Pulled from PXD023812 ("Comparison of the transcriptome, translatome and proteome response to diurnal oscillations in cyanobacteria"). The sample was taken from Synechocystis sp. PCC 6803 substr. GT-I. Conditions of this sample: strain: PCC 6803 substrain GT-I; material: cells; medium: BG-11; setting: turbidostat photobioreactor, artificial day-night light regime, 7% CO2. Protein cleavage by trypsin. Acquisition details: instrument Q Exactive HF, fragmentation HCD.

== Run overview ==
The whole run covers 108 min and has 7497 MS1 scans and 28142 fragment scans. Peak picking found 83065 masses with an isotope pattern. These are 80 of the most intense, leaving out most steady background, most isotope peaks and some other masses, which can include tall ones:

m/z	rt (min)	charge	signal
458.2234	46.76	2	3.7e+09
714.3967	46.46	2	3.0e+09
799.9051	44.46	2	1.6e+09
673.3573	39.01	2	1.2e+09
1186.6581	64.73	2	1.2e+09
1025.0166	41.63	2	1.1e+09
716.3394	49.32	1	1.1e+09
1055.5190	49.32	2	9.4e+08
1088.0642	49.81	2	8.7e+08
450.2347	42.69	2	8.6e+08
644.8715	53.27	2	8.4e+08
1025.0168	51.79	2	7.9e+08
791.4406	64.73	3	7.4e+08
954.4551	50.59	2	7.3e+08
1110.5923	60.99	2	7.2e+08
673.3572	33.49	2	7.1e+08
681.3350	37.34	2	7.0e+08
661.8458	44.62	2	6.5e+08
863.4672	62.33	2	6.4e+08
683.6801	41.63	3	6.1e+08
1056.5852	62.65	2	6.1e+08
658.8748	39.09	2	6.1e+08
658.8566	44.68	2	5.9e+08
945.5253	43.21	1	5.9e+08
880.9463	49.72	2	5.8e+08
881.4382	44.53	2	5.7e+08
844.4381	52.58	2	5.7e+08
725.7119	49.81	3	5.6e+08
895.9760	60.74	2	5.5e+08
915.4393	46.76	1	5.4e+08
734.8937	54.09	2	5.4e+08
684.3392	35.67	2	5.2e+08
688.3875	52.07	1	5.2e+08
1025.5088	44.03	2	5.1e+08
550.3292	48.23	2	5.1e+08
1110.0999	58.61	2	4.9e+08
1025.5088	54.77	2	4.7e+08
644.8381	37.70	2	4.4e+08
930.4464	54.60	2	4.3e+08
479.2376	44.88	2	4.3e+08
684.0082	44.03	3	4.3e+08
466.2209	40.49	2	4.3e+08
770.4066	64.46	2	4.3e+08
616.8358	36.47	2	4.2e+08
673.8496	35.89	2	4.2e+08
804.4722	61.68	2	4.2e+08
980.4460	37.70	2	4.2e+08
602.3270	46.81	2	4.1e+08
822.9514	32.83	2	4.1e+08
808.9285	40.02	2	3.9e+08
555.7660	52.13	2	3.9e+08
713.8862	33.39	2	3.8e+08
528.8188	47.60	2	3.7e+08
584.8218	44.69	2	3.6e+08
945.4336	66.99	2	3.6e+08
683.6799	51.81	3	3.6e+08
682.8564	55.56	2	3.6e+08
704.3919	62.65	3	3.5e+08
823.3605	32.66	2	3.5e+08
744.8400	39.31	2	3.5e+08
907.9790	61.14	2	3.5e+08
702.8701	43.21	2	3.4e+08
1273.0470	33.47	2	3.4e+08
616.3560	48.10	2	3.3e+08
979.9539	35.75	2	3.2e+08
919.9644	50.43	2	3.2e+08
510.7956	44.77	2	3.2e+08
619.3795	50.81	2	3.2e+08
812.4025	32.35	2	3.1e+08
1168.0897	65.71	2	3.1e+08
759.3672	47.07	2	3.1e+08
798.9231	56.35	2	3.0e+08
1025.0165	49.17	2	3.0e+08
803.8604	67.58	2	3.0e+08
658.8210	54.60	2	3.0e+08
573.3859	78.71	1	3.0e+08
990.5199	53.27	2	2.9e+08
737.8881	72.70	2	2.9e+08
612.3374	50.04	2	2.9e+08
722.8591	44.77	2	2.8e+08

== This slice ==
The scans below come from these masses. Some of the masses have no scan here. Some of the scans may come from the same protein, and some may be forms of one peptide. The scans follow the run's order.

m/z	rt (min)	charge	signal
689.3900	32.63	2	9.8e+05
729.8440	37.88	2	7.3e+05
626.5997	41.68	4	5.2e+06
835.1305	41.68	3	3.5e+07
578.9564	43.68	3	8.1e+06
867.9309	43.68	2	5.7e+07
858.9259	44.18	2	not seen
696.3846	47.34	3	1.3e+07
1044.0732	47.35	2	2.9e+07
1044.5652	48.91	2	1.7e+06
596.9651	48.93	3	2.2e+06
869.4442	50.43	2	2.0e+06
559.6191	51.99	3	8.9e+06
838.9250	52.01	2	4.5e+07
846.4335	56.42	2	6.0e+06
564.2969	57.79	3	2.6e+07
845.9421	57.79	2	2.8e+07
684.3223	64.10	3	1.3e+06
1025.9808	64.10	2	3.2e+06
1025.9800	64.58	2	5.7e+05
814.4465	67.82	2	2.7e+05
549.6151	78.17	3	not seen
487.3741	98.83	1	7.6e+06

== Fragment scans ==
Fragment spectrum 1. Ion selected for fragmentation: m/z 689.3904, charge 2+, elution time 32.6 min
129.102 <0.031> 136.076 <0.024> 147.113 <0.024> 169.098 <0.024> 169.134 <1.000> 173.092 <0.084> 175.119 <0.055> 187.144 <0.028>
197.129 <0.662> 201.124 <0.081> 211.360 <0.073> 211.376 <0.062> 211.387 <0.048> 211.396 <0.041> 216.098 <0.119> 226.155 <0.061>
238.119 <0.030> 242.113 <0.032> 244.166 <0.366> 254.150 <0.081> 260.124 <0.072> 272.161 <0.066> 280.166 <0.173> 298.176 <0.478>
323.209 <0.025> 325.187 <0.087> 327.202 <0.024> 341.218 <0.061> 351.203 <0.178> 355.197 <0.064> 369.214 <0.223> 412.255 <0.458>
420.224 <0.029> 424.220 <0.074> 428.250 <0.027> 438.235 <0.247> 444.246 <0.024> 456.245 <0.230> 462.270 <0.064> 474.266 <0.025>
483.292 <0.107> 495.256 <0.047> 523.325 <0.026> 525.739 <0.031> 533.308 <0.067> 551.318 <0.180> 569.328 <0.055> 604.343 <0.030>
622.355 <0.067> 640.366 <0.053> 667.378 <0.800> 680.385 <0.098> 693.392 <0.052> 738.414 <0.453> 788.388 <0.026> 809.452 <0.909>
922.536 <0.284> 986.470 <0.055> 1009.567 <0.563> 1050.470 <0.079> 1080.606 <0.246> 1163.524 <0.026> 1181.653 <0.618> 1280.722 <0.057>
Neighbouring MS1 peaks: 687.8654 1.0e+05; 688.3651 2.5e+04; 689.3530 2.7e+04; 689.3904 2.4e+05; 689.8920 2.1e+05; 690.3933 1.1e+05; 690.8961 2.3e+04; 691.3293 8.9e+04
Peptide call: PVTASIAAPSAPAPK
Match confidence: 99%
Protein: Dihydrolipoamide acetyltransferase component of pyruvate dehydrogenase complex (odhB, P74510)
Marked peaks: [(169.134, "a2"), (809.452, "y9"), (667.378, "y7"), (197.129, "b2"), (1181.653, "y13"), (1009.567, "y11"), (298.176, "b3"), (412.255, "y4"), (738.414, "y8"), (244.166, "y2"), (922.536, "y10"), (438.235, "b5-H2O"), (1080.606, "y12"), (456.245, "b5"), (369.214, "b4"), (551.318, "b6-H2O"), (351.203, "b4-H2O"), (280.166, "b3-H2O"), (483.292, "y5"), (680.385, "parent-H2O 2+"), (325.187, "y7-H2O 2+"), (173.092, "internal TA"), (201.124, "internal VT"), (254.150, "internal VTA-H2O"), (424.220, "internal PSAPA"), (260.124, "internal TAS"), (622.355, "b7-H2O"), (272.161, "internal VTA"), (226.155, "y2-H2O"), (341.218, "a4"), (1280.722, "y14"), (569.328, "b6"), (640.366, "b7"), (693.392, "b8-H2O"), (242.113, "internal TAS-H2O"), (129.102, "y1-H2O"), (428.250, "a5"), (169.098, "internal AP"), (147.113, "y1")]

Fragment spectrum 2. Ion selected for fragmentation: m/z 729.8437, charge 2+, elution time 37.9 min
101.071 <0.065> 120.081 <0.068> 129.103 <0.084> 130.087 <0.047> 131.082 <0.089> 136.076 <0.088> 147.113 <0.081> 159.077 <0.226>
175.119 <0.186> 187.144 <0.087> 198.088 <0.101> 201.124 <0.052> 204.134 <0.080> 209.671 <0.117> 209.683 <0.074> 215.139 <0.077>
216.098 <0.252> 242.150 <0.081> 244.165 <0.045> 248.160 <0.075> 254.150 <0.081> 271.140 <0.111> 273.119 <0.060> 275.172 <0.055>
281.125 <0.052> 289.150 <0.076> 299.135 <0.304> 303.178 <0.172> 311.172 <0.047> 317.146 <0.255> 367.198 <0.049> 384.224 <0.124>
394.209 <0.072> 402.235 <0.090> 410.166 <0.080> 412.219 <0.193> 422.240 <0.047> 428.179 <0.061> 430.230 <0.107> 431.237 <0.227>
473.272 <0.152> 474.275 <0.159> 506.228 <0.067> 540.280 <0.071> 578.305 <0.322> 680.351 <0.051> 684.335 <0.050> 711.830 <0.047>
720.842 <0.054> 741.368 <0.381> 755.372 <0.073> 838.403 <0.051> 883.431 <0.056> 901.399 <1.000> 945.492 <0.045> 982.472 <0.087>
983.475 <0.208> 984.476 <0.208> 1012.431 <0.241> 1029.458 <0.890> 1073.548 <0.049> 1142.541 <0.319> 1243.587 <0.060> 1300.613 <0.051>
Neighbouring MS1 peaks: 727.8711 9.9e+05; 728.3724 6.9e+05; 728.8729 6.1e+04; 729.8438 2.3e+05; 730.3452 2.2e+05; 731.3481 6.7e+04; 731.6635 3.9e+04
Peptide call: TGGTLQC[Carbamidomethyl]YFQQR
Match confidence: 99%
Protein: Slr0351 protein (slr0351, Q57456)
Marked peaks: [(901.399, "y6"), (1029.458, "y7"), (741.368, "y5"), (578.305, "y4"), (1142.541, "y8"), (299.135, "b4-H2O"), (317.146, "b4"), (216.098, "b3"), (1012.431, "y7-NH3"), (431.237, "y3"), (159.077, "b2"), (412.219, "b5-H2O"), (175.119, "y1"), (303.178, "y2"), (430.230, "b5"), (198.088, "b3-H2O"), (402.235, "a5"), (131.082, "a2"), (136.076, "immonium Y"), (187.144, "internal TL-CO"), (242.150, "internal LQ"), (215.139, "internal TL"), (289.150, "a4"), (540.280, "b6-H2O"), (120.081, "immonium F"), (101.071, "immonium Q"), (1243.587, "y9"), (720.842, "parent-H2O 2+"), (1300.613, "y10")]

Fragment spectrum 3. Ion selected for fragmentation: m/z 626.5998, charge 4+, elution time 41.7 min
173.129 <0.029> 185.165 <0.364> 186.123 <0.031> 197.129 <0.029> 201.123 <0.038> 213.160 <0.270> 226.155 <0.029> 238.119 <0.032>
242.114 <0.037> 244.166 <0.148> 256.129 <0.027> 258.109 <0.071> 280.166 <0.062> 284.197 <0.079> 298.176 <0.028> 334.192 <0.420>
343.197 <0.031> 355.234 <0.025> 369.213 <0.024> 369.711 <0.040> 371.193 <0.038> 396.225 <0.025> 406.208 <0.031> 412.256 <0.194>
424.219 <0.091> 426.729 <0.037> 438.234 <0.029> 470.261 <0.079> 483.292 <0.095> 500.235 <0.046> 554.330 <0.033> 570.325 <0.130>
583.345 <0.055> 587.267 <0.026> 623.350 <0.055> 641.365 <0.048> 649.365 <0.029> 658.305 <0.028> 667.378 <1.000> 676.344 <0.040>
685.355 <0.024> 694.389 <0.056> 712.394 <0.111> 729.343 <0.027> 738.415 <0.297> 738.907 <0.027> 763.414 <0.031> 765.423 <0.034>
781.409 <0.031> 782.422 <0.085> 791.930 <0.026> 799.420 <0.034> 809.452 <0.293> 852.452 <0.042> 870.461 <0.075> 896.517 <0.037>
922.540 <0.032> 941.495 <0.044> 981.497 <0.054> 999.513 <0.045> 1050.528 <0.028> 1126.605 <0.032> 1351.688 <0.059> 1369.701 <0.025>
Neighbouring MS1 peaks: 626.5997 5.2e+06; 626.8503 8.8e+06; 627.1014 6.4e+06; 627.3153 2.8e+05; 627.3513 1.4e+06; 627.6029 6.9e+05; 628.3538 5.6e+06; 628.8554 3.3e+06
Relative to scan 1, this peptide measures about 1125.60 Da heavier. Shared peaks include scan 1's y2, y4, y5, y7, y8, y9 and y10.
Peptide call: IVAADIESAAGKPVTASIAAPSAPAPK
Match confidence: 99%
Protein: Dihydrolipoamide acetyltransferase component of pyruvate dehydrogenase complex (odhB, P74510)
Marked peaks: [(667.378, "y7"), (334.192, "y7 2+"), (185.165, "a2"), (738.415, "y8"), (809.452, "y9"), (213.160, "b2"), (412.256, "y4"), (244.166, "y2"), (570.325, "y6"), (712.394, "b7"), (483.292, "y5"), (424.219, "internal PSAPA"), (782.422, "b17-H2O 2+"), (470.261, "b5"), (284.197, "b3"), (870.461, "b9"), (258.109, "internal AAD"), (583.345, "b6"), (941.495, "b10"), (852.452, "b9-H2O"), (369.711, "y8 2+"), (201.123, "internal VT"), (371.193, "internal AADI"), (799.420, "b8"), (922.540, "y10"), (238.119, "internal APS-H2O"), (1126.605, "b12"), (781.409, "b8-H2O"), (186.123, "internal GK"), (343.197, "internal ASIA"), (649.365, "y7-H2O"), (226.155, "y2-H2O"), (173.129, "internal VT-CO"), (197.129, "internal PV"), (298.176, "y3-NH3"), (256.129, "internal APS"), (738.907, "b16-H2O 2+"), (355.234, "b4"), (396.225, "y9-H2O 2+"), (369.213, "internal PVTA")]

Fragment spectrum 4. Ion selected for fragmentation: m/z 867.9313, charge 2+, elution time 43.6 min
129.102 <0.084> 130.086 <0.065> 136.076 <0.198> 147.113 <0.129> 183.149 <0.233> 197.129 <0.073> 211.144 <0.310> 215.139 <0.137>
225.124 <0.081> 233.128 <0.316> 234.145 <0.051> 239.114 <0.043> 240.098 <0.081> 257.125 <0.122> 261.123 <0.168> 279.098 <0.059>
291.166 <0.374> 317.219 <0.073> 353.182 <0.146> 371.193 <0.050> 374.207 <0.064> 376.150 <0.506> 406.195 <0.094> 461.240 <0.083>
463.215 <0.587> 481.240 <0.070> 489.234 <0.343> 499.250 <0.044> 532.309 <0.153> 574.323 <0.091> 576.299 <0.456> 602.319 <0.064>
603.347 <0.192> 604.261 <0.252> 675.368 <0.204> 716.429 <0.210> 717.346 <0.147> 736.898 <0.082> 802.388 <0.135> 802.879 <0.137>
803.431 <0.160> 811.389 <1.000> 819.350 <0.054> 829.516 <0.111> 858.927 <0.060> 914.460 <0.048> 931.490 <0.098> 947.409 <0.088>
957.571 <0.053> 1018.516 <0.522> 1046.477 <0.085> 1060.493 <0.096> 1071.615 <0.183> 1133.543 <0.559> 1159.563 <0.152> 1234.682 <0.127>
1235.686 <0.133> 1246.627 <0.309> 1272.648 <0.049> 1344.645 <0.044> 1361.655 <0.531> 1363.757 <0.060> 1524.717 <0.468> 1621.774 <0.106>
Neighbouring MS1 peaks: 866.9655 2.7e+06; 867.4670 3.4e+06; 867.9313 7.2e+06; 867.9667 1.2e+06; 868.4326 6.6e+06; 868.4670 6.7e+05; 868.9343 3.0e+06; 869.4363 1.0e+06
Peptide call: IPYDLDSQQVLGDGSK
Match confidence: 99%
Protein: Cytochrome f (petA, P26287)
Marked peaks: [(811.389, "y15 2+"), (463.215, "y5"), (1133.543, "y11"), (1361.655, "y13"), (1018.516, "y10"), (376.150, "internal PYD"), (1524.717, "y14"), (576.299, "y6"), (291.166, "y3"), (489.234, "b4"), (233.128, "internal PY-CO"), (211.144, "b2"), (1246.627, "y12"), (604.261, "internal PYDLD"), (183.149, "a2"), (675.368, "y7"), (136.076, "immonium Y"), (261.123, "internal PY"), (803.431, "y8"), (1159.563, "b10"), (717.346, "b6"), (802.879, "y15-NH3 2+"), (802.388, "y15-H2O 2+"), (147.113, "y1"), (257.125, "internal QQ"), (1621.774, "y15"), (931.490, "y9"), (1060.493, "b9"), (406.195, "y4"), (574.323, "a5"), (129.102, "y1-H2O"), (461.240, "a4"), (130.086, "y1-NH3"), (374.207, "b3"), (602.319, "b5"), (858.927, "parent-H2O 2+"), (279.098, "internal YD"), (234.145, "y2"), (1272.648, "b11"), (914.460, "y9-NH3")]
Further peaks fit a co-eluting peptide: EIQQYNQILASQGLK/2 at m/z 866.97, with y3 317.219, b3 371.193, b4 499.250, y5 532.309, y6 603.347, y7 716.429, y8 829.516, y9 957.571, y10 1071.615, y11 1234.682

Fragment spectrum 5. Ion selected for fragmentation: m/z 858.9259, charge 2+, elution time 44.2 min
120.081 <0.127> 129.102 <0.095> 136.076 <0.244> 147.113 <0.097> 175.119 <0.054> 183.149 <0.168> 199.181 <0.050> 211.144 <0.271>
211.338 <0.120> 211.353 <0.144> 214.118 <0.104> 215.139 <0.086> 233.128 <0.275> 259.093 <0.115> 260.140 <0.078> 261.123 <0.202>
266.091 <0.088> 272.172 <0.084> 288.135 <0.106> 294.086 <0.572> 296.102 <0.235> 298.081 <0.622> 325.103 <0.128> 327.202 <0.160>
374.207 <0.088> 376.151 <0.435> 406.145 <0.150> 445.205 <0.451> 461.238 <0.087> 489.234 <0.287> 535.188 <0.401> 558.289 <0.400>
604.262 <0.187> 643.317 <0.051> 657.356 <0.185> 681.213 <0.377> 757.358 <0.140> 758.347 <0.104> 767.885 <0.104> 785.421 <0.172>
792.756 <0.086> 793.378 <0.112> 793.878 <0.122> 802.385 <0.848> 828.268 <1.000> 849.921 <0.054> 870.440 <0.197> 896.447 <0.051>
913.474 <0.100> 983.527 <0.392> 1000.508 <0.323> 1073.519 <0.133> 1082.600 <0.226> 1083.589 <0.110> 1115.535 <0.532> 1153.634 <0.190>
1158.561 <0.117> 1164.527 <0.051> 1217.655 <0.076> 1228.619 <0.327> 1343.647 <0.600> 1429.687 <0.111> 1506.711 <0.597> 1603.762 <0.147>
Against scan 4, the neutral mass is about 18.01 Da lighter. Shared peaks include that scan's b2, b3, b4 and y1. Moved by the same mass: that scan's y5 to 445.205, y6 to 558.289, y7 to 657.356, y8 to 785.421, y9 to 913.474.
Peptide call: IPYDLDSQQVLGD[Dehydrated]GSK
Match confidence: 75%
Alternative assignments: IPYDLDSQQVLGDGS[Dehydrated]K, 10%; something else, 15%
Localization is not certain.
Protein: Cytochrome f (petA, P26287)
Marked peaks for the first candidate: [(802.385, "y15 2+"), (1343.647, "y13"), (1506.711, "y14"), (1115.535, "y11"), (445.205, "y5"), (376.151, "internal PYD"), (558.289, "y6"), (1228.619, "y12"), (1000.508, "y10"), (489.234, "b4"), (233.128, "internal PY-CO"), (211.144, "b2"), (136.076, "immonium Y"), (261.123, "internal PY"), (604.262, "internal PYDLD"), (657.356, "y7"), (785.421, "y8"), (183.149, "a2"), (1603.762, "y15"), (793.878, "y15-NH3 2+"), (793.378, "y15-H2O 2+"), (913.474, "y9"), (147.113, "y1"), (129.102, "y1-H2O"), (374.207, "b3"), (461.238, "a4"), (849.921, "parent-H2O 2+"), (896.447, "y9-NH3")]

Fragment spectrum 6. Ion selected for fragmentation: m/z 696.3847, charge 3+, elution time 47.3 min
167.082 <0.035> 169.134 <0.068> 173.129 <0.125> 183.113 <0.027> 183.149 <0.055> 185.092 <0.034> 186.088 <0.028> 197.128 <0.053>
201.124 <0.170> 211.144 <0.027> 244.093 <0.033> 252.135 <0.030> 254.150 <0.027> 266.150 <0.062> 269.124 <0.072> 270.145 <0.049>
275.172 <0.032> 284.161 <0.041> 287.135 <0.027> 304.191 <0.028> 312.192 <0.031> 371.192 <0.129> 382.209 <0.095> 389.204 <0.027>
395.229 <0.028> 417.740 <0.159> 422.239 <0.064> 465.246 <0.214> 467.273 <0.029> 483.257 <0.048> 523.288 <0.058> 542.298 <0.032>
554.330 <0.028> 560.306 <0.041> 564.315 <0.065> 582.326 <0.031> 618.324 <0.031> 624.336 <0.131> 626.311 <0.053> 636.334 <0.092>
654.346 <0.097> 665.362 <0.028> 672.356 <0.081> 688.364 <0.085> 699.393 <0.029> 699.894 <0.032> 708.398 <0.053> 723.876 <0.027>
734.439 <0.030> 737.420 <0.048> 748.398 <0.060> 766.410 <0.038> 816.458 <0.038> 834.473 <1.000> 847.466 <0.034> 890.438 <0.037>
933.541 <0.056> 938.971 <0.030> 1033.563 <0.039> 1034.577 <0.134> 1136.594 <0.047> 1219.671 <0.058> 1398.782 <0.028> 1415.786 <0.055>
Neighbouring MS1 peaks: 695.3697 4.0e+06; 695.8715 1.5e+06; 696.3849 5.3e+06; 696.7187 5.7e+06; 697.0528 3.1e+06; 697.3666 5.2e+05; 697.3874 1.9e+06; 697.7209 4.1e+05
Peptide call: VTSTPSVPVGQTVPLTTFQK
Match confidence: 99%
Protein: Dihydrolipoamide acetyltransferase component of pyruvate dehydrogenase complex (odhB, P74510)
Marked peaks: [(834.473, "y7"), (201.124, "b2"), (417.740, "y7 2+"), (624.336, "y5"), (371.192, "b4-H2O"), (173.129, "a2"), (654.346, "b7-H2O"), (382.209, "internal PVGQ"), (688.364, "internal PLTTFQ"), (672.356, "b7"), (269.124, "internal GQT-H2O"), (169.134, "internal VP-CO"), (422.239, "y3"), (266.150, "internal PSV-H2O"), (1219.671, "y11"), (523.288, "y4"), (933.541, "y8"), (1415.786, "y13"), (183.149, "internal PL-CO"), (708.398, "y13 2+"), (197.128, "internal VP"), (270.145, "b3-H2O"), (737.420, "y6"), (483.257, "internal PVGQT"), (1136.594, "b12-H2O"), (284.161, "internal PSV"), (560.306, "internal PLTTF"), (816.458, "y7-H2O"), (167.082, "internal PS-H2O"), (185.092, "internal PS"), (699.894, "y13-H2O 2+ isotope"), (275.172, "y2"), (312.192, "internal PLT"), (582.326, "internal PVGQTV"), (467.273, "y8 2+"), (699.393, "y13-H2O 2+"), (186.088, "internal GQ"), (389.204, "b4"), (211.144, "internal PL"), (254.150, "internal PVG"), (183.113, "b2-H2O"), (287.135, "internal GQT")]

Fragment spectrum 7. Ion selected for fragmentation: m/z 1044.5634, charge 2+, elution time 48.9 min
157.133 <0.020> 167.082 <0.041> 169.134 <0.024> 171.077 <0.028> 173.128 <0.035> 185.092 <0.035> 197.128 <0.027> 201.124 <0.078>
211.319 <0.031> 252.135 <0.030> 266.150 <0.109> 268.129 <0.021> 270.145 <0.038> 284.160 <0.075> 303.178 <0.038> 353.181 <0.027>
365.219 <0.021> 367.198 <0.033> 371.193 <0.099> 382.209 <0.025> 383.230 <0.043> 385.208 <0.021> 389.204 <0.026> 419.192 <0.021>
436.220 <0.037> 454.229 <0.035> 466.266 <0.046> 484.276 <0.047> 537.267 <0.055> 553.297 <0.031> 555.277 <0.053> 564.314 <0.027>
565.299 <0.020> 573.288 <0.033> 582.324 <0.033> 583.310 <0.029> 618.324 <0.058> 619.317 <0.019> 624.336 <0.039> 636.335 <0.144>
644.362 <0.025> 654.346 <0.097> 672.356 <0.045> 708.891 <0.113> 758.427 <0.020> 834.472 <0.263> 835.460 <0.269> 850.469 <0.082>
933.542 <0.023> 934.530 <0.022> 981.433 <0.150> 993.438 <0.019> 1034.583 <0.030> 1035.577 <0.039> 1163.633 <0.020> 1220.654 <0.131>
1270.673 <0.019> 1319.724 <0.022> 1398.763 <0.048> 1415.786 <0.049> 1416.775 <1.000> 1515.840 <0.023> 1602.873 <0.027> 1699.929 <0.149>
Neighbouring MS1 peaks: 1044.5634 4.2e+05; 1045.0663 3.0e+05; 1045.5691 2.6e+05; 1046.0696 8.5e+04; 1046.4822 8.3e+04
Against scan 6, the neutral mass is about 0.98 Da heavier. Recurring here: that scan's b2, b4, b7, y5, y7 and y8. Moved by the same mass, divided by the ion's charge: that scan's y11 to 1220.654, y13 to 1416.775, y13 2+ to 708.891.
Peptide call: VTSTPSVPVGQ[Deamidated]TVPLTTFQK
Match confidence: 90%
Protein: Dihydrolipoamide acetyltransferase component of pyruvate dehydrogenase complex (odhB, P74510)
Marked peaks: [(1416.775, "y13"), (834.472, "y7"), (1699.929, "y16"), (1220.654, "y11"), (708.891, "y13 2+"), (266.150, "internal PSV-H2O"), (371.193, "b4-H2O"), (654.346, "b7-H2O"), (850.469, "y16 2+"), (201.124, "b2"), (284.160, "internal PSV"), (555.277, "b6-H2O"), (1398.763, "y13-H2O"), (672.356, "b7"), (383.230, "internal SVPV"), (167.082, "internal PS-H2O"), (624.336, "y5"), (270.145, "b3-H2O"), (173.128, "a2"), (185.092, "internal PS"), (582.324, "y10 2+"), (573.288, "b6"), (1034.583, "y9"), (583.310, "internal PVGQ[Deamidated]TV"), (1602.873, "y15"), (197.128, "internal VP"), (389.204, "b4"), (644.362, "a7"), (169.134, "internal VP-CO"), (1515.840, "y14"), (933.542, "y8"), (1319.724, "y12"), (385.208, "internal TPSV"), (1163.633, "y10"), (758.427, "y14 2+")]

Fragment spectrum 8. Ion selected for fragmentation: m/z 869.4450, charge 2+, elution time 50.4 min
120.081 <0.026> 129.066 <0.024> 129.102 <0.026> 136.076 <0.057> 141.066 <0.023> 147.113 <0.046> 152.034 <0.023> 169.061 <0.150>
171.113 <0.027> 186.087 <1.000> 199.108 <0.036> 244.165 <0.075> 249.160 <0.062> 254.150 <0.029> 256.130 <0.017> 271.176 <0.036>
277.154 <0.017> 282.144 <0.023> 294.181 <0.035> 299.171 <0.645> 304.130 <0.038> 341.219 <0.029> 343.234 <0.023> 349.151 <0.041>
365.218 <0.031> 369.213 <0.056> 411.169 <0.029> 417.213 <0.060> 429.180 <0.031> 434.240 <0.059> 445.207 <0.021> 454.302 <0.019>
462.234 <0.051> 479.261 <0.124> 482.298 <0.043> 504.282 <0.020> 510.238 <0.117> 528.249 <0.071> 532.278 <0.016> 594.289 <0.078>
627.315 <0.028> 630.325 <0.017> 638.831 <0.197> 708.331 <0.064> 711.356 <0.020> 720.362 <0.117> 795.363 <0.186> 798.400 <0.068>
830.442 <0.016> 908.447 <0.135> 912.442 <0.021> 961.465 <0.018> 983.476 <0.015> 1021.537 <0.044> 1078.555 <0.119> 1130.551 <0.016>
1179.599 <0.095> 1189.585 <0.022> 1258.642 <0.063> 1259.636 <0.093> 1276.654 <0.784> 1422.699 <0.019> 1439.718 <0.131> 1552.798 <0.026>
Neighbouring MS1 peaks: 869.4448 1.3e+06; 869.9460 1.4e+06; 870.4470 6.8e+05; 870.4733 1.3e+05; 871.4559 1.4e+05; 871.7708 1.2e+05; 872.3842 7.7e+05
Peptide call: GQIYPTGLLSNN[Deamidated]NAFK
Match confidence: 98%
Protein: Cytochrome f (petA, P26287)
Marked peaks: [(186.087, "b2"), (1276.654, "y12"), (299.171, "b3"), (638.831, "y12 2+"), (795.363, "y7"), (169.061, "b2-NH3"), (908.447, "y8"), (1439.718, "y13"), (479.261, "y4"), (1078.555, "y10"), (720.362, "y13 2+"), (1179.599, "y11"), (1259.636, "b12"), (594.289, "y5"), (708.331, "y6"), (1258.642, "y12-H2O"), (434.240, "a4"), (136.076, "immonium Y"), (369.213, "internal PTGL"), (462.234, "b4"), (147.113, "y1"), (1021.537, "y9"), (482.298, "internal PTGLL"), (199.108, "internal PT"), (271.176, "a3"), (294.181, "y2"), (365.218, "y3"), (171.113, "internal GL"), (120.081, "immonium F"), (1552.798, "y14"), (129.102, "y1-H2O"), (282.144, "b3-NH3"), (445.207, "b4-NH3"), (711.356, "y13-H2O 2+"), (1422.699, "y13-NH3"), (256.130, "internal PTG"), (277.154, "y2-NH3"), (830.442, "b8")]

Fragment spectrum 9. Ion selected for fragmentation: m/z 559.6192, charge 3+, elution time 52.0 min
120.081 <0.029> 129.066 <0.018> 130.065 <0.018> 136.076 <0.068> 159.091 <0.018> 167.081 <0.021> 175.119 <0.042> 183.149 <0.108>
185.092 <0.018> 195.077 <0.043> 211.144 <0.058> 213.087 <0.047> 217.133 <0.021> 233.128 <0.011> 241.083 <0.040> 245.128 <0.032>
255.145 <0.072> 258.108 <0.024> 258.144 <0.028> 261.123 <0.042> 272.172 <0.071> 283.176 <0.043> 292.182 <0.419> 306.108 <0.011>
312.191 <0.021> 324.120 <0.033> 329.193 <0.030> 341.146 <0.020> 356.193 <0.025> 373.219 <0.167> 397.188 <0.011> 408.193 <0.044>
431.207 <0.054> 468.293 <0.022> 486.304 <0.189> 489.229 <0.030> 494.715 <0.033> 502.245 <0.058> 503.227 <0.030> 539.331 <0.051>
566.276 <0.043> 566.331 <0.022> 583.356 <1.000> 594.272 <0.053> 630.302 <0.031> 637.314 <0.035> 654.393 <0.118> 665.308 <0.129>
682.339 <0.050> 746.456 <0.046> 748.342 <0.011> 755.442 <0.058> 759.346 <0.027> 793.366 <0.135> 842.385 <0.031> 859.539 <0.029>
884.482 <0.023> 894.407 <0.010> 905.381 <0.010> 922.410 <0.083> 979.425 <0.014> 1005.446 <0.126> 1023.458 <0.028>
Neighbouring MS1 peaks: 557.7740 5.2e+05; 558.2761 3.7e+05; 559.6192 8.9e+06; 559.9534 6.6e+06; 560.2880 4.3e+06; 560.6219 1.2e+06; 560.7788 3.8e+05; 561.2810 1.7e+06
Peptide call: YPFWAQETAPLTPR
Match confidence: 98%
Protein: Cytochrome f (petA, P26287)
Marked peaks: [(583.356, "y5"), (292.182, "y5 2+"), (486.304, "y4"), (373.219, "y3"), (793.366, "b6"), (665.308, "b5"), (1005.446, "b8-H2O"), (654.393, "y6"), (183.149, "internal PL-CO"), (922.410, "b7"), (255.145, "y2-NH3"), (272.172, "y2"), (136.076, "immonium Y"), (211.144, "internal PL"), (502.245, "internal PFWA"), (755.442, "y7"), (431.207, "internal PFW"), (594.272, "b4"), (408.193, "b3"), (283.176, "y5-H2O 2+"), (566.276, "a4"), (175.119, "y1"), (261.123, "b2"), (637.314, "a5"), (245.128, "internal PF"), (630.302, "internal PFWAQ"), (120.081, "immonium F"), (1023.458, "b8"), (759.346, "internal PFWAQE"), (356.193, "y3-NH3"), (258.108, "internal QE"), (884.482, "y8"), (468.293, "y4-H2O"), (566.331, "y5-NH3"), (217.133, "internal PF-CO"), (312.191, "internal PLT"), (159.091, "immonium W"), (233.128, "a2"), (905.381, "b7-NH3")]

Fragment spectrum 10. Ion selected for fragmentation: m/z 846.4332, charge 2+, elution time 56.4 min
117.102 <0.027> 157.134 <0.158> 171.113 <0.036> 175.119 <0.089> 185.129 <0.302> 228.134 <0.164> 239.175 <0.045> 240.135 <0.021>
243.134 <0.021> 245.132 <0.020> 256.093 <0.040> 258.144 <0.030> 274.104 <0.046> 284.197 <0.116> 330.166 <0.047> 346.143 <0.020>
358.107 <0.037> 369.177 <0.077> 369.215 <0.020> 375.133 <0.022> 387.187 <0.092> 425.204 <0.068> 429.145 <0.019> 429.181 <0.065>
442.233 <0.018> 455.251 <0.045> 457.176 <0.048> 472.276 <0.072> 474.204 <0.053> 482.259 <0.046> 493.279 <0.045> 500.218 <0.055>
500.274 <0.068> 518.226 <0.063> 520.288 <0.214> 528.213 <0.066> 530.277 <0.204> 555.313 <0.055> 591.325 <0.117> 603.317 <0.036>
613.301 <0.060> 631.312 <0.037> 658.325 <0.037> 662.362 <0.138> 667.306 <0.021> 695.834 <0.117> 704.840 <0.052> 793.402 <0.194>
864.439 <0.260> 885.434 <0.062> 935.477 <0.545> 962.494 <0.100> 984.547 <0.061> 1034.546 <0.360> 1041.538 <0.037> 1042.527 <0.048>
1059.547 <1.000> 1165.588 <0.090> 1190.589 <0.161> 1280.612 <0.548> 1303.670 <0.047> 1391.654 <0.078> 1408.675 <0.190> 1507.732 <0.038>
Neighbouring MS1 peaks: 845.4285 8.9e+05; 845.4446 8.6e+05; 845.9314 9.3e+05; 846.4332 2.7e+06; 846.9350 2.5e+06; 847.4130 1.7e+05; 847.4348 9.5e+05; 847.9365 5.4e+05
Peptide call: ALVQN[Deamidated]MVAAMAAPTFR
Match confidence: 99%
Protein: Dihydrolipoamide acetyltransferase component of pyruvate dehydrogenase complex (odhB, P74510)
Marked peaks: [(1280.612, "y12"), (935.477, "y9"), (1034.546, "y10"), (185.129, "b2"), (864.439, "y8"), (520.288, "y4"), (793.402, "y7"), (1408.675, "y13"), (228.134, "internal VQ"), (157.134, "a2"), (662.362, "y6"), (591.325, "y5"), (695.834, "y13-H2O 2+"), (284.197, "b3"), (1165.588, "y11"), (175.119, "y1"), (1391.654, "y13-NH3"), (474.204, "internal VQN[Deamidated]M"), (704.840, "y13 2+"), (1507.732, "y14"), (658.325, "b6"), (171.113, "internal VA"), (375.133, "internal QN[Deamidated]M"), (240.135, "internal AAP"), (346.143, "internal N[Deamidated]MV")]

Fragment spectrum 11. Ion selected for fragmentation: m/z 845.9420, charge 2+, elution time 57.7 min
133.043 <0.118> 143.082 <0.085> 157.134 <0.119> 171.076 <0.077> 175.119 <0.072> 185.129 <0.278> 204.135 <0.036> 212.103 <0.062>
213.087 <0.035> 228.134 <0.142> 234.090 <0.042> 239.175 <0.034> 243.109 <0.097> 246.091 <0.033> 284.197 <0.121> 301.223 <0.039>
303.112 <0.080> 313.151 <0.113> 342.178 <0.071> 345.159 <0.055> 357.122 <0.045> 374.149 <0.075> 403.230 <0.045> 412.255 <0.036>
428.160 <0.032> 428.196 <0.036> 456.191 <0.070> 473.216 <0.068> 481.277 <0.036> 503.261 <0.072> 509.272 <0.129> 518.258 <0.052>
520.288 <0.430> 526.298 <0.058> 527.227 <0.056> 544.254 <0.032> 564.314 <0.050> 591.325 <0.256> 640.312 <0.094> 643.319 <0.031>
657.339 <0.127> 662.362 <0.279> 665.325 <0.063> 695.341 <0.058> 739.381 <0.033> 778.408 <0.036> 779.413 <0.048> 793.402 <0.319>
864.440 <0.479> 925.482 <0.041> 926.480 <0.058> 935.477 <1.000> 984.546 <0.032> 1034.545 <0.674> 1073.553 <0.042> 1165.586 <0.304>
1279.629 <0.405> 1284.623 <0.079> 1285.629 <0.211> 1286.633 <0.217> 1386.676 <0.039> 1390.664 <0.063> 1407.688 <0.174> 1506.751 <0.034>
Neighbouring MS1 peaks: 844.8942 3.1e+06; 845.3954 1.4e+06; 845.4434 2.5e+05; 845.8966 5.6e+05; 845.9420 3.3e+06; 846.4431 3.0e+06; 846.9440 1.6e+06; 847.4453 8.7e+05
Relative to scan 10, the neutral mass is about 0.98 Da lighter. The peaks in common include scan 10's y4, y5, y6, y7, y8, y9, y10 and y11. Moved by the same mass: scan 10's b6 to 657.339, y12 to 1279.629, y13 to 1407.688, y14 to 1506.751.
Peptide call: ALVQNMVAAMAAPTFR
Match confidence: 99%
Protein: Dihydrolipoamide acetyltransferase component of pyruvate dehydrogenase complex (odhB, P74510)
Marked peaks: [(935.477, "y9"), (1034.545, "y10"), (864.440, "y8"), (520.288, "y4"), (1279.629, "y12"), (793.402, "y7"), (1165.586, "y11"), (662.362, "y6"), (185.129, "b2"), (591.325, "y5"), (1407.688, "y13"), (228.134, "internal VQ"), (509.272, "b5-NH3"), (657.339, "b6"), (284.197, "b3"), (157.134, "a2"), (243.109, "internal QN"), (640.312, "y12 2+"), (374.149, "internal QNM"), (175.119, "y1"), (503.261, "y4-NH3"), (342.178, "internal VQN"), (473.216, "internal VQNM"), (1390.664, "y13-NH3"), (526.298, "b5"), (695.341, "y13-H2O 2+"), (345.159, "internal NMV"), (412.255, "b4"), (1506.751, "y14"), (246.091, "internal NM"), (739.381, "b7-NH3")]
Further peaks fit a co-eluting peptide: AAC[Carbamidomethyl]TPDFFLFDAQGK/2 at m/z 844.39, with b2 143.082, y2 204.135, b3 303.112, y4 403.230, y5 518.258, y6 665.325, y7 778.408, y8 925.482, y11 1284.623

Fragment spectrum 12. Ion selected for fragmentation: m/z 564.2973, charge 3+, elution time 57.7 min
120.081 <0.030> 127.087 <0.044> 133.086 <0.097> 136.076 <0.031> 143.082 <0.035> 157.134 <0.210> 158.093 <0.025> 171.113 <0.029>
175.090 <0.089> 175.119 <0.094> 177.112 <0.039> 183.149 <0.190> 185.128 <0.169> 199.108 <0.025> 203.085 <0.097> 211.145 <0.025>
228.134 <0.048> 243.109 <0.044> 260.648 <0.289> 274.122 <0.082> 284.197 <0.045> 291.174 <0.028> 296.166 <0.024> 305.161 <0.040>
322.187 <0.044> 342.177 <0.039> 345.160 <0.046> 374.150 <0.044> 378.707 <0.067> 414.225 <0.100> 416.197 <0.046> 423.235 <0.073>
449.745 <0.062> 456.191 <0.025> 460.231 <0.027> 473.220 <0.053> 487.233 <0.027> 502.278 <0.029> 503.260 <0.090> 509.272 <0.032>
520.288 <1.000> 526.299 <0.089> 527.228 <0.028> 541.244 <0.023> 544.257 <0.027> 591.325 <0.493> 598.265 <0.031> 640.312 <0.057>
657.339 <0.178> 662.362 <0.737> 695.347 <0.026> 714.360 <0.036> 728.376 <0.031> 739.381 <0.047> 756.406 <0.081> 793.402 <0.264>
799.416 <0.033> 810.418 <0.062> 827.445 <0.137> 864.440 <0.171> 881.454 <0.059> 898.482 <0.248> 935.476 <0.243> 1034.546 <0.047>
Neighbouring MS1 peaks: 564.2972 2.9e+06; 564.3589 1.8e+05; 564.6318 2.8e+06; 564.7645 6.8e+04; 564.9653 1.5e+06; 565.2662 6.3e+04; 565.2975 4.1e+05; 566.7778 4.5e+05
The same neutral mass as scan 11, at another charge and at about the same time. Shared peaks include scan 11's y4, y5, y6, y7, y8, y9, y10 and y12 2+.
Peptide call: ALVQNMVAAMAAPTFR
Match confidence: 99%
Protein: Dihydrolipoamide acetyltransferase component of pyruvate dehydrogenase complex (odhB, P74510)
Marked peaks: [(520.288, "y4"), (662.362, "y6"), (591.325, "y5"), (260.648, "y4 2+"), (793.402, "y7"), (898.482, "b9"), (935.476, "y9"), (157.134, "a2"), (657.339, "b6"), (864.440, "y8"), (185.128, "b2"), (827.445, "b8"), (203.085, "internal AM"), (175.119, "y1"), (503.260, "y4-NH3"), (526.299, "b5"), (175.090, "internal AM-CO"), (274.122, "internal AAM"), (756.406, "b7"), (423.235, "y3"), (810.418, "y15 2+"), (881.454, "b9-NH3"), (640.312, "y12 2+"), (473.220, "internal VQNM"), (228.134, "internal VQ"), (1034.546, "y10"), (739.381, "b7-NH3"), (416.197, "internal NMVA"), (345.160, "internal NMV"), (284.197, "b3"), (322.187, "y2"), (374.150, "internal QNM"), (243.109, "internal QN"), (305.161, "y2-NH3"), (342.177, "internal VQN"), (143.082, "internal AA"), (509.272, "b5-NH3"), (120.081, "immonium F"), (171.113, "internal VA"), (502.278, "y4-H2O"), (695.347, "y13-H2O 2+"), (199.108, "internal PT"), (158.093, "y1-NH3"), (296.166, "y5 2+")]

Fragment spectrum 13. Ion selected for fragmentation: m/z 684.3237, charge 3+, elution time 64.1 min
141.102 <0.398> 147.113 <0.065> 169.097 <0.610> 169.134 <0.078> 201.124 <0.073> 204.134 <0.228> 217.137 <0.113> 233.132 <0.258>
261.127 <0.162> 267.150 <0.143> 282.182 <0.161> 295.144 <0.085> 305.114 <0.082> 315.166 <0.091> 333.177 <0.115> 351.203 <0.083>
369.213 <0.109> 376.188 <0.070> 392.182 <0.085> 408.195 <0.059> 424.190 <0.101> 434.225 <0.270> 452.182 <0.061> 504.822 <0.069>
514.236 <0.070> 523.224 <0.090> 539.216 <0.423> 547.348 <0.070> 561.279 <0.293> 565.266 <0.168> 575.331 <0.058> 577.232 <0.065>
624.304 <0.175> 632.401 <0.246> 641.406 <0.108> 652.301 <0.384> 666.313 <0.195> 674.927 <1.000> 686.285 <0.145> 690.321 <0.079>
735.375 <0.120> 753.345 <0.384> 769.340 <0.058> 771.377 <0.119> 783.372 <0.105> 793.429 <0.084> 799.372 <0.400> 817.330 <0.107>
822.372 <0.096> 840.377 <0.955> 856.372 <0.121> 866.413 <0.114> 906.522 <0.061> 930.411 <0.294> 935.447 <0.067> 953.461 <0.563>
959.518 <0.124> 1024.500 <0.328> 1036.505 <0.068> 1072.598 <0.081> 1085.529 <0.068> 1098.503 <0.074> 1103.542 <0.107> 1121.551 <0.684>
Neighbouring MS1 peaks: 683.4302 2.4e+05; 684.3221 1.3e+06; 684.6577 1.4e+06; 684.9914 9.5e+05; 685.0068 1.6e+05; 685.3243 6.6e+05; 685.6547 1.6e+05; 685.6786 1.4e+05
Peptide call: M[Oxidation]IYDIFMPALSSTMTEGK
Match confidence: 99%
Protein: Dihydrolipoamide acetyltransferase component of pyruvate dehydrogenase complex (odhB, P74510)
Marked peaks: [(840.377, "y8"), (1121.551, "y11"), (169.097, "internal PA"), (953.461, "y9"), (539.216, "b4"), (799.372, "b6"), (141.102, "internal PA-CO"), (652.301, "b5"), (753.345, "y7"), (1024.500, "y10"), (930.411, "b7"), (561.279, "y11 2+"), (434.225, "y4"), (233.132, "a2"), (204.134, "y2"), (666.313, "y6"), (624.304, "a5"), (565.266, "y5"), (261.127, "b2"), (282.182, "internal PAL"), (735.375, "b6-CH4SO"), (771.377, "a6"), (333.177, "y3"), (866.413, "b7-CH4SO"), (369.213, "internal PALS"), (1103.542, "y11-H2O"), (424.190, "b3"), (822.372, "y8-H2O"), (315.166, "y3-H2O"), (392.182, "internal IYD"), (1098.503, "b9"), (201.124, "internal LS"), (376.188, "internal DIF"), (935.447, "y9-H2O"), (147.113, "y1")]

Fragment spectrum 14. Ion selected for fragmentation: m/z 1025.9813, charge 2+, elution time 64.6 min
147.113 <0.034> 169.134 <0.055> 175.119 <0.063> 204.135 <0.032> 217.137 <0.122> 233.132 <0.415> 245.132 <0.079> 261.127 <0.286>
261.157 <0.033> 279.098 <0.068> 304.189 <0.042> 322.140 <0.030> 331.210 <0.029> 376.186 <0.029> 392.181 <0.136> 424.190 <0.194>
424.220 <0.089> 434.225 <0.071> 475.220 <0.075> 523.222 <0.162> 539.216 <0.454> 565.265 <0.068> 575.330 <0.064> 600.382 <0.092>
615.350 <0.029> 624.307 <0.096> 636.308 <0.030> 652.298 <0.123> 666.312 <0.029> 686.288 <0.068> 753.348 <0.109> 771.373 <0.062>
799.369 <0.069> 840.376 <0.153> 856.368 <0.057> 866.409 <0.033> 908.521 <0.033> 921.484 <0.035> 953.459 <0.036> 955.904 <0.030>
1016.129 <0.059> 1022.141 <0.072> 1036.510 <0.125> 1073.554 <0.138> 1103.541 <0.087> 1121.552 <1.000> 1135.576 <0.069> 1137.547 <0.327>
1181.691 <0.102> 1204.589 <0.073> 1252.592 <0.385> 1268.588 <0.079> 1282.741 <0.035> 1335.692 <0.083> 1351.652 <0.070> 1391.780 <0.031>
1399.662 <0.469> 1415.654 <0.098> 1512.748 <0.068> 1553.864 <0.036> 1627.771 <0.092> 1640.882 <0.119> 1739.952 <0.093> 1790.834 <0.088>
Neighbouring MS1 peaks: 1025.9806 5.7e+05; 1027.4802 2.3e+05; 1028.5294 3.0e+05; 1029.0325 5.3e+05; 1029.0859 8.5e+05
The same neutral mass as scan 13, in a different charge state and at about the same time. The peaks in common include scan 13's y2, y4, y5, y6, y7, y8, y9 and y11.
Peptide call: M[Oxidation]IYDIFMPALSSTMTEGK
Match confidence: 99%
Protein: Dihydrolipoamide acetyltransferase component of pyruvate dehydrogenase complex (odhB, P74510)
Marked peaks: [(1121.552, "y11"), (1399.662, "y13"), (539.216, "b4"), (233.132, "a2"), (1252.592, "y12"), (261.127, "b2"), (424.190, "b3"), (840.376, "y8"), (392.181, "internal IYD"), (652.298, "b5"), (753.348, "y7"), (624.307, "a5"), (1627.771, "y15"), (1790.834, "y16"), (1103.541, "y11-H2O"), (475.220, "b4-CH4SO"), (434.225, "y4"), (799.369, "b6"), (1512.748, "y14"), (279.098, "internal YD"), (565.265, "y5"), (771.373, "a6"), (953.459, "y9"), (147.113, "y1"), (866.409, "b7-CH4SO"), (204.135, "y2"), (666.312, "y6"), (376.186, "internal DIF")]

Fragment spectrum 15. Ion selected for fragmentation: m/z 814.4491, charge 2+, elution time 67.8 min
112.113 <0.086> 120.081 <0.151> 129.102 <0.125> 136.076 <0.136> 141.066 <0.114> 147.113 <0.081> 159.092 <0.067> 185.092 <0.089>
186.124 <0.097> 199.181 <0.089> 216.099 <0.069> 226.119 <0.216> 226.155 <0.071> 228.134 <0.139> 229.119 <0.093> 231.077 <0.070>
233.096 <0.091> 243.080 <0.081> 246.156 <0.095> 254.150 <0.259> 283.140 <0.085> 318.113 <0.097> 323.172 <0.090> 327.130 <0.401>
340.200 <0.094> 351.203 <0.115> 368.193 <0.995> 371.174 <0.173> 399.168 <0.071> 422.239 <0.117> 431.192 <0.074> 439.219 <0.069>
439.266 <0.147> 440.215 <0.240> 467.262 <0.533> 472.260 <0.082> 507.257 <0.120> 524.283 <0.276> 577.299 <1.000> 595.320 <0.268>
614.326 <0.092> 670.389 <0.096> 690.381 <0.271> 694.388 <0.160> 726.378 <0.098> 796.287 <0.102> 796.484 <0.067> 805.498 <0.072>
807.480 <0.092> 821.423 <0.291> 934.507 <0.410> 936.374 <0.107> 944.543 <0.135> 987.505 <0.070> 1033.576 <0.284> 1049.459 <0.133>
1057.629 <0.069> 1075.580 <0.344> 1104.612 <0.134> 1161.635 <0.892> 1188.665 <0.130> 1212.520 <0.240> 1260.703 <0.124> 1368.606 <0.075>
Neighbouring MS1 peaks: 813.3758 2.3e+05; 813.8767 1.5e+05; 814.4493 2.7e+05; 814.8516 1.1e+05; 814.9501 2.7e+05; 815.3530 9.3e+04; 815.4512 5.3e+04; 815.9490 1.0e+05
Peptide call: [Delta:H(2)C(2)]-GGLNVGAVLMLPEGFK
Match confidence: 90%
Protein: Cytochrome f (petA, P26287)
Marked peaks: [(577.299, "y5"), (368.193, "b4"), (1161.635, "y11"), (467.262, "b5"), (934.507, "y8"), (821.423, "y7"), (1033.576, "y9"), (524.283, "b6"), (690.381, "y6"), (595.320, "b7"), (254.150, "b3"), (694.388, "b8"), (120.081, "immonium F"), (439.266, "a5"), (228.134, "internal LN"), (1104.612, "y10"), (129.102, "y1-H2O"), (1260.703, "y12"), (507.257, "b6-NH3"), (351.203, "y3"), (141.066, "b2"), (340.200, "a4"), (807.480, "b9"), (147.113, "y1"), (431.192, "internal PEGF"), (226.155, "a3")]

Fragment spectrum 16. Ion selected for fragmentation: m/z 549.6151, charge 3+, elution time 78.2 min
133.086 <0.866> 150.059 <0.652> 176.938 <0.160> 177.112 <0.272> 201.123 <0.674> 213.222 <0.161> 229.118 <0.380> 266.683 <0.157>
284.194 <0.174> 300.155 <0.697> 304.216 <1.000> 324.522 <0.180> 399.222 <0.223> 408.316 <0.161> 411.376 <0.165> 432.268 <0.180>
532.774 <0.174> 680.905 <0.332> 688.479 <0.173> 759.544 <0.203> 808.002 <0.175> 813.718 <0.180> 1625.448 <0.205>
Peptide call: DLAVIIEENAQSLTM
Match confidence: 90%
Protein: Dihydrolipoamide acetyltransferase component of pyruvate dehydrogenase complex (odhB, P74510)
Marked peaks: [(300.155, "b3"), (201.123, "a2"), (150.059, "y1"), (229.118, "b2"), (399.222, "b4"), (284.194, "internal LAV")]

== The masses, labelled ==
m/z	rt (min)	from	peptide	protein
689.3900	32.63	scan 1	PVTASIAAPSAPAPK	odhB
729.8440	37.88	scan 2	TGGTLQC[Carbamidomethyl]YFQQR	Slr0351 protein (Q57456)
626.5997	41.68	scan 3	IVAADIESAAGKPVTASIAAPSAPAPK	odhB
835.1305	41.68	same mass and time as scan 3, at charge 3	IVAADIESAAGKPVTASIAAPSAPAPK	odhB
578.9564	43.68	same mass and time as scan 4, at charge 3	IPYDLDSQQVLGDGSK	petA
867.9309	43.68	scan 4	IPYDLDSQQVLGDGSK	petA
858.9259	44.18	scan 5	IPYDLDSQQVLGD[Dehydrated]GSK (site uncertain)	petA
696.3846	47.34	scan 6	VTSTPSVPVGQTVPLTTFQK	odhB
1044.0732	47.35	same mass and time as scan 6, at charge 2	VTSTPSVPVGQTVPLTTFQK	odhB
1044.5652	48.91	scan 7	VTSTPSVPVGQ[Deamidated]TVPLTTFQK	odhB
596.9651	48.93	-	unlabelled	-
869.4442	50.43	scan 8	GQIYPTGLLSNN[Deamidated]NAFK	petA
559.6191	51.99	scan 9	YPFWAQETAPLTPR	petA
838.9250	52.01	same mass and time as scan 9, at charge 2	YPFWAQETAPLTPR	petA
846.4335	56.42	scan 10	ALVQN[Deamidated]MVAAMAAPTFR	odhB
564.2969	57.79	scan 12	ALVQNMVAAMAAPTFR	odhB
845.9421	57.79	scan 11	ALVQNMVAAMAAPTFR	odhB
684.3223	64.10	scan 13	M[Oxidation]IYDIFMPALSSTMTEGK	odhB
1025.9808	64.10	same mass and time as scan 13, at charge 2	M[Oxidation]IYDIFMPALSSTMTEGK	odhB
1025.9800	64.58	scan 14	M[Oxidation]IYDIFMPALSSTMTEGK	odhB
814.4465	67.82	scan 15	[Delta:H(2)C(2)]-GGLNVGAVLMLPEGFK	petA
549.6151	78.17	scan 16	DLAVIIEENAQSLTM	odhB
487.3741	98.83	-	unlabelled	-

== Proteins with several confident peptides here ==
- Scans 1, 3, 6, 7, 10, 11, 12, 13, 14 and 16: 6 peptides of Dihydrolipoamide acetyltransferase component of pyruvate dehydrogenase complex (odhB, P74510). These scans cover residues 1-18, 167-193, 202-237 and 419-433 of its 433 residues.
- Scans 4, 5, 8, 9 and 15: 4 peptides of Cytochrome f (petA, P26287). These scans cover residues 45-58, 96-127 and 202-217 of its 328 residues.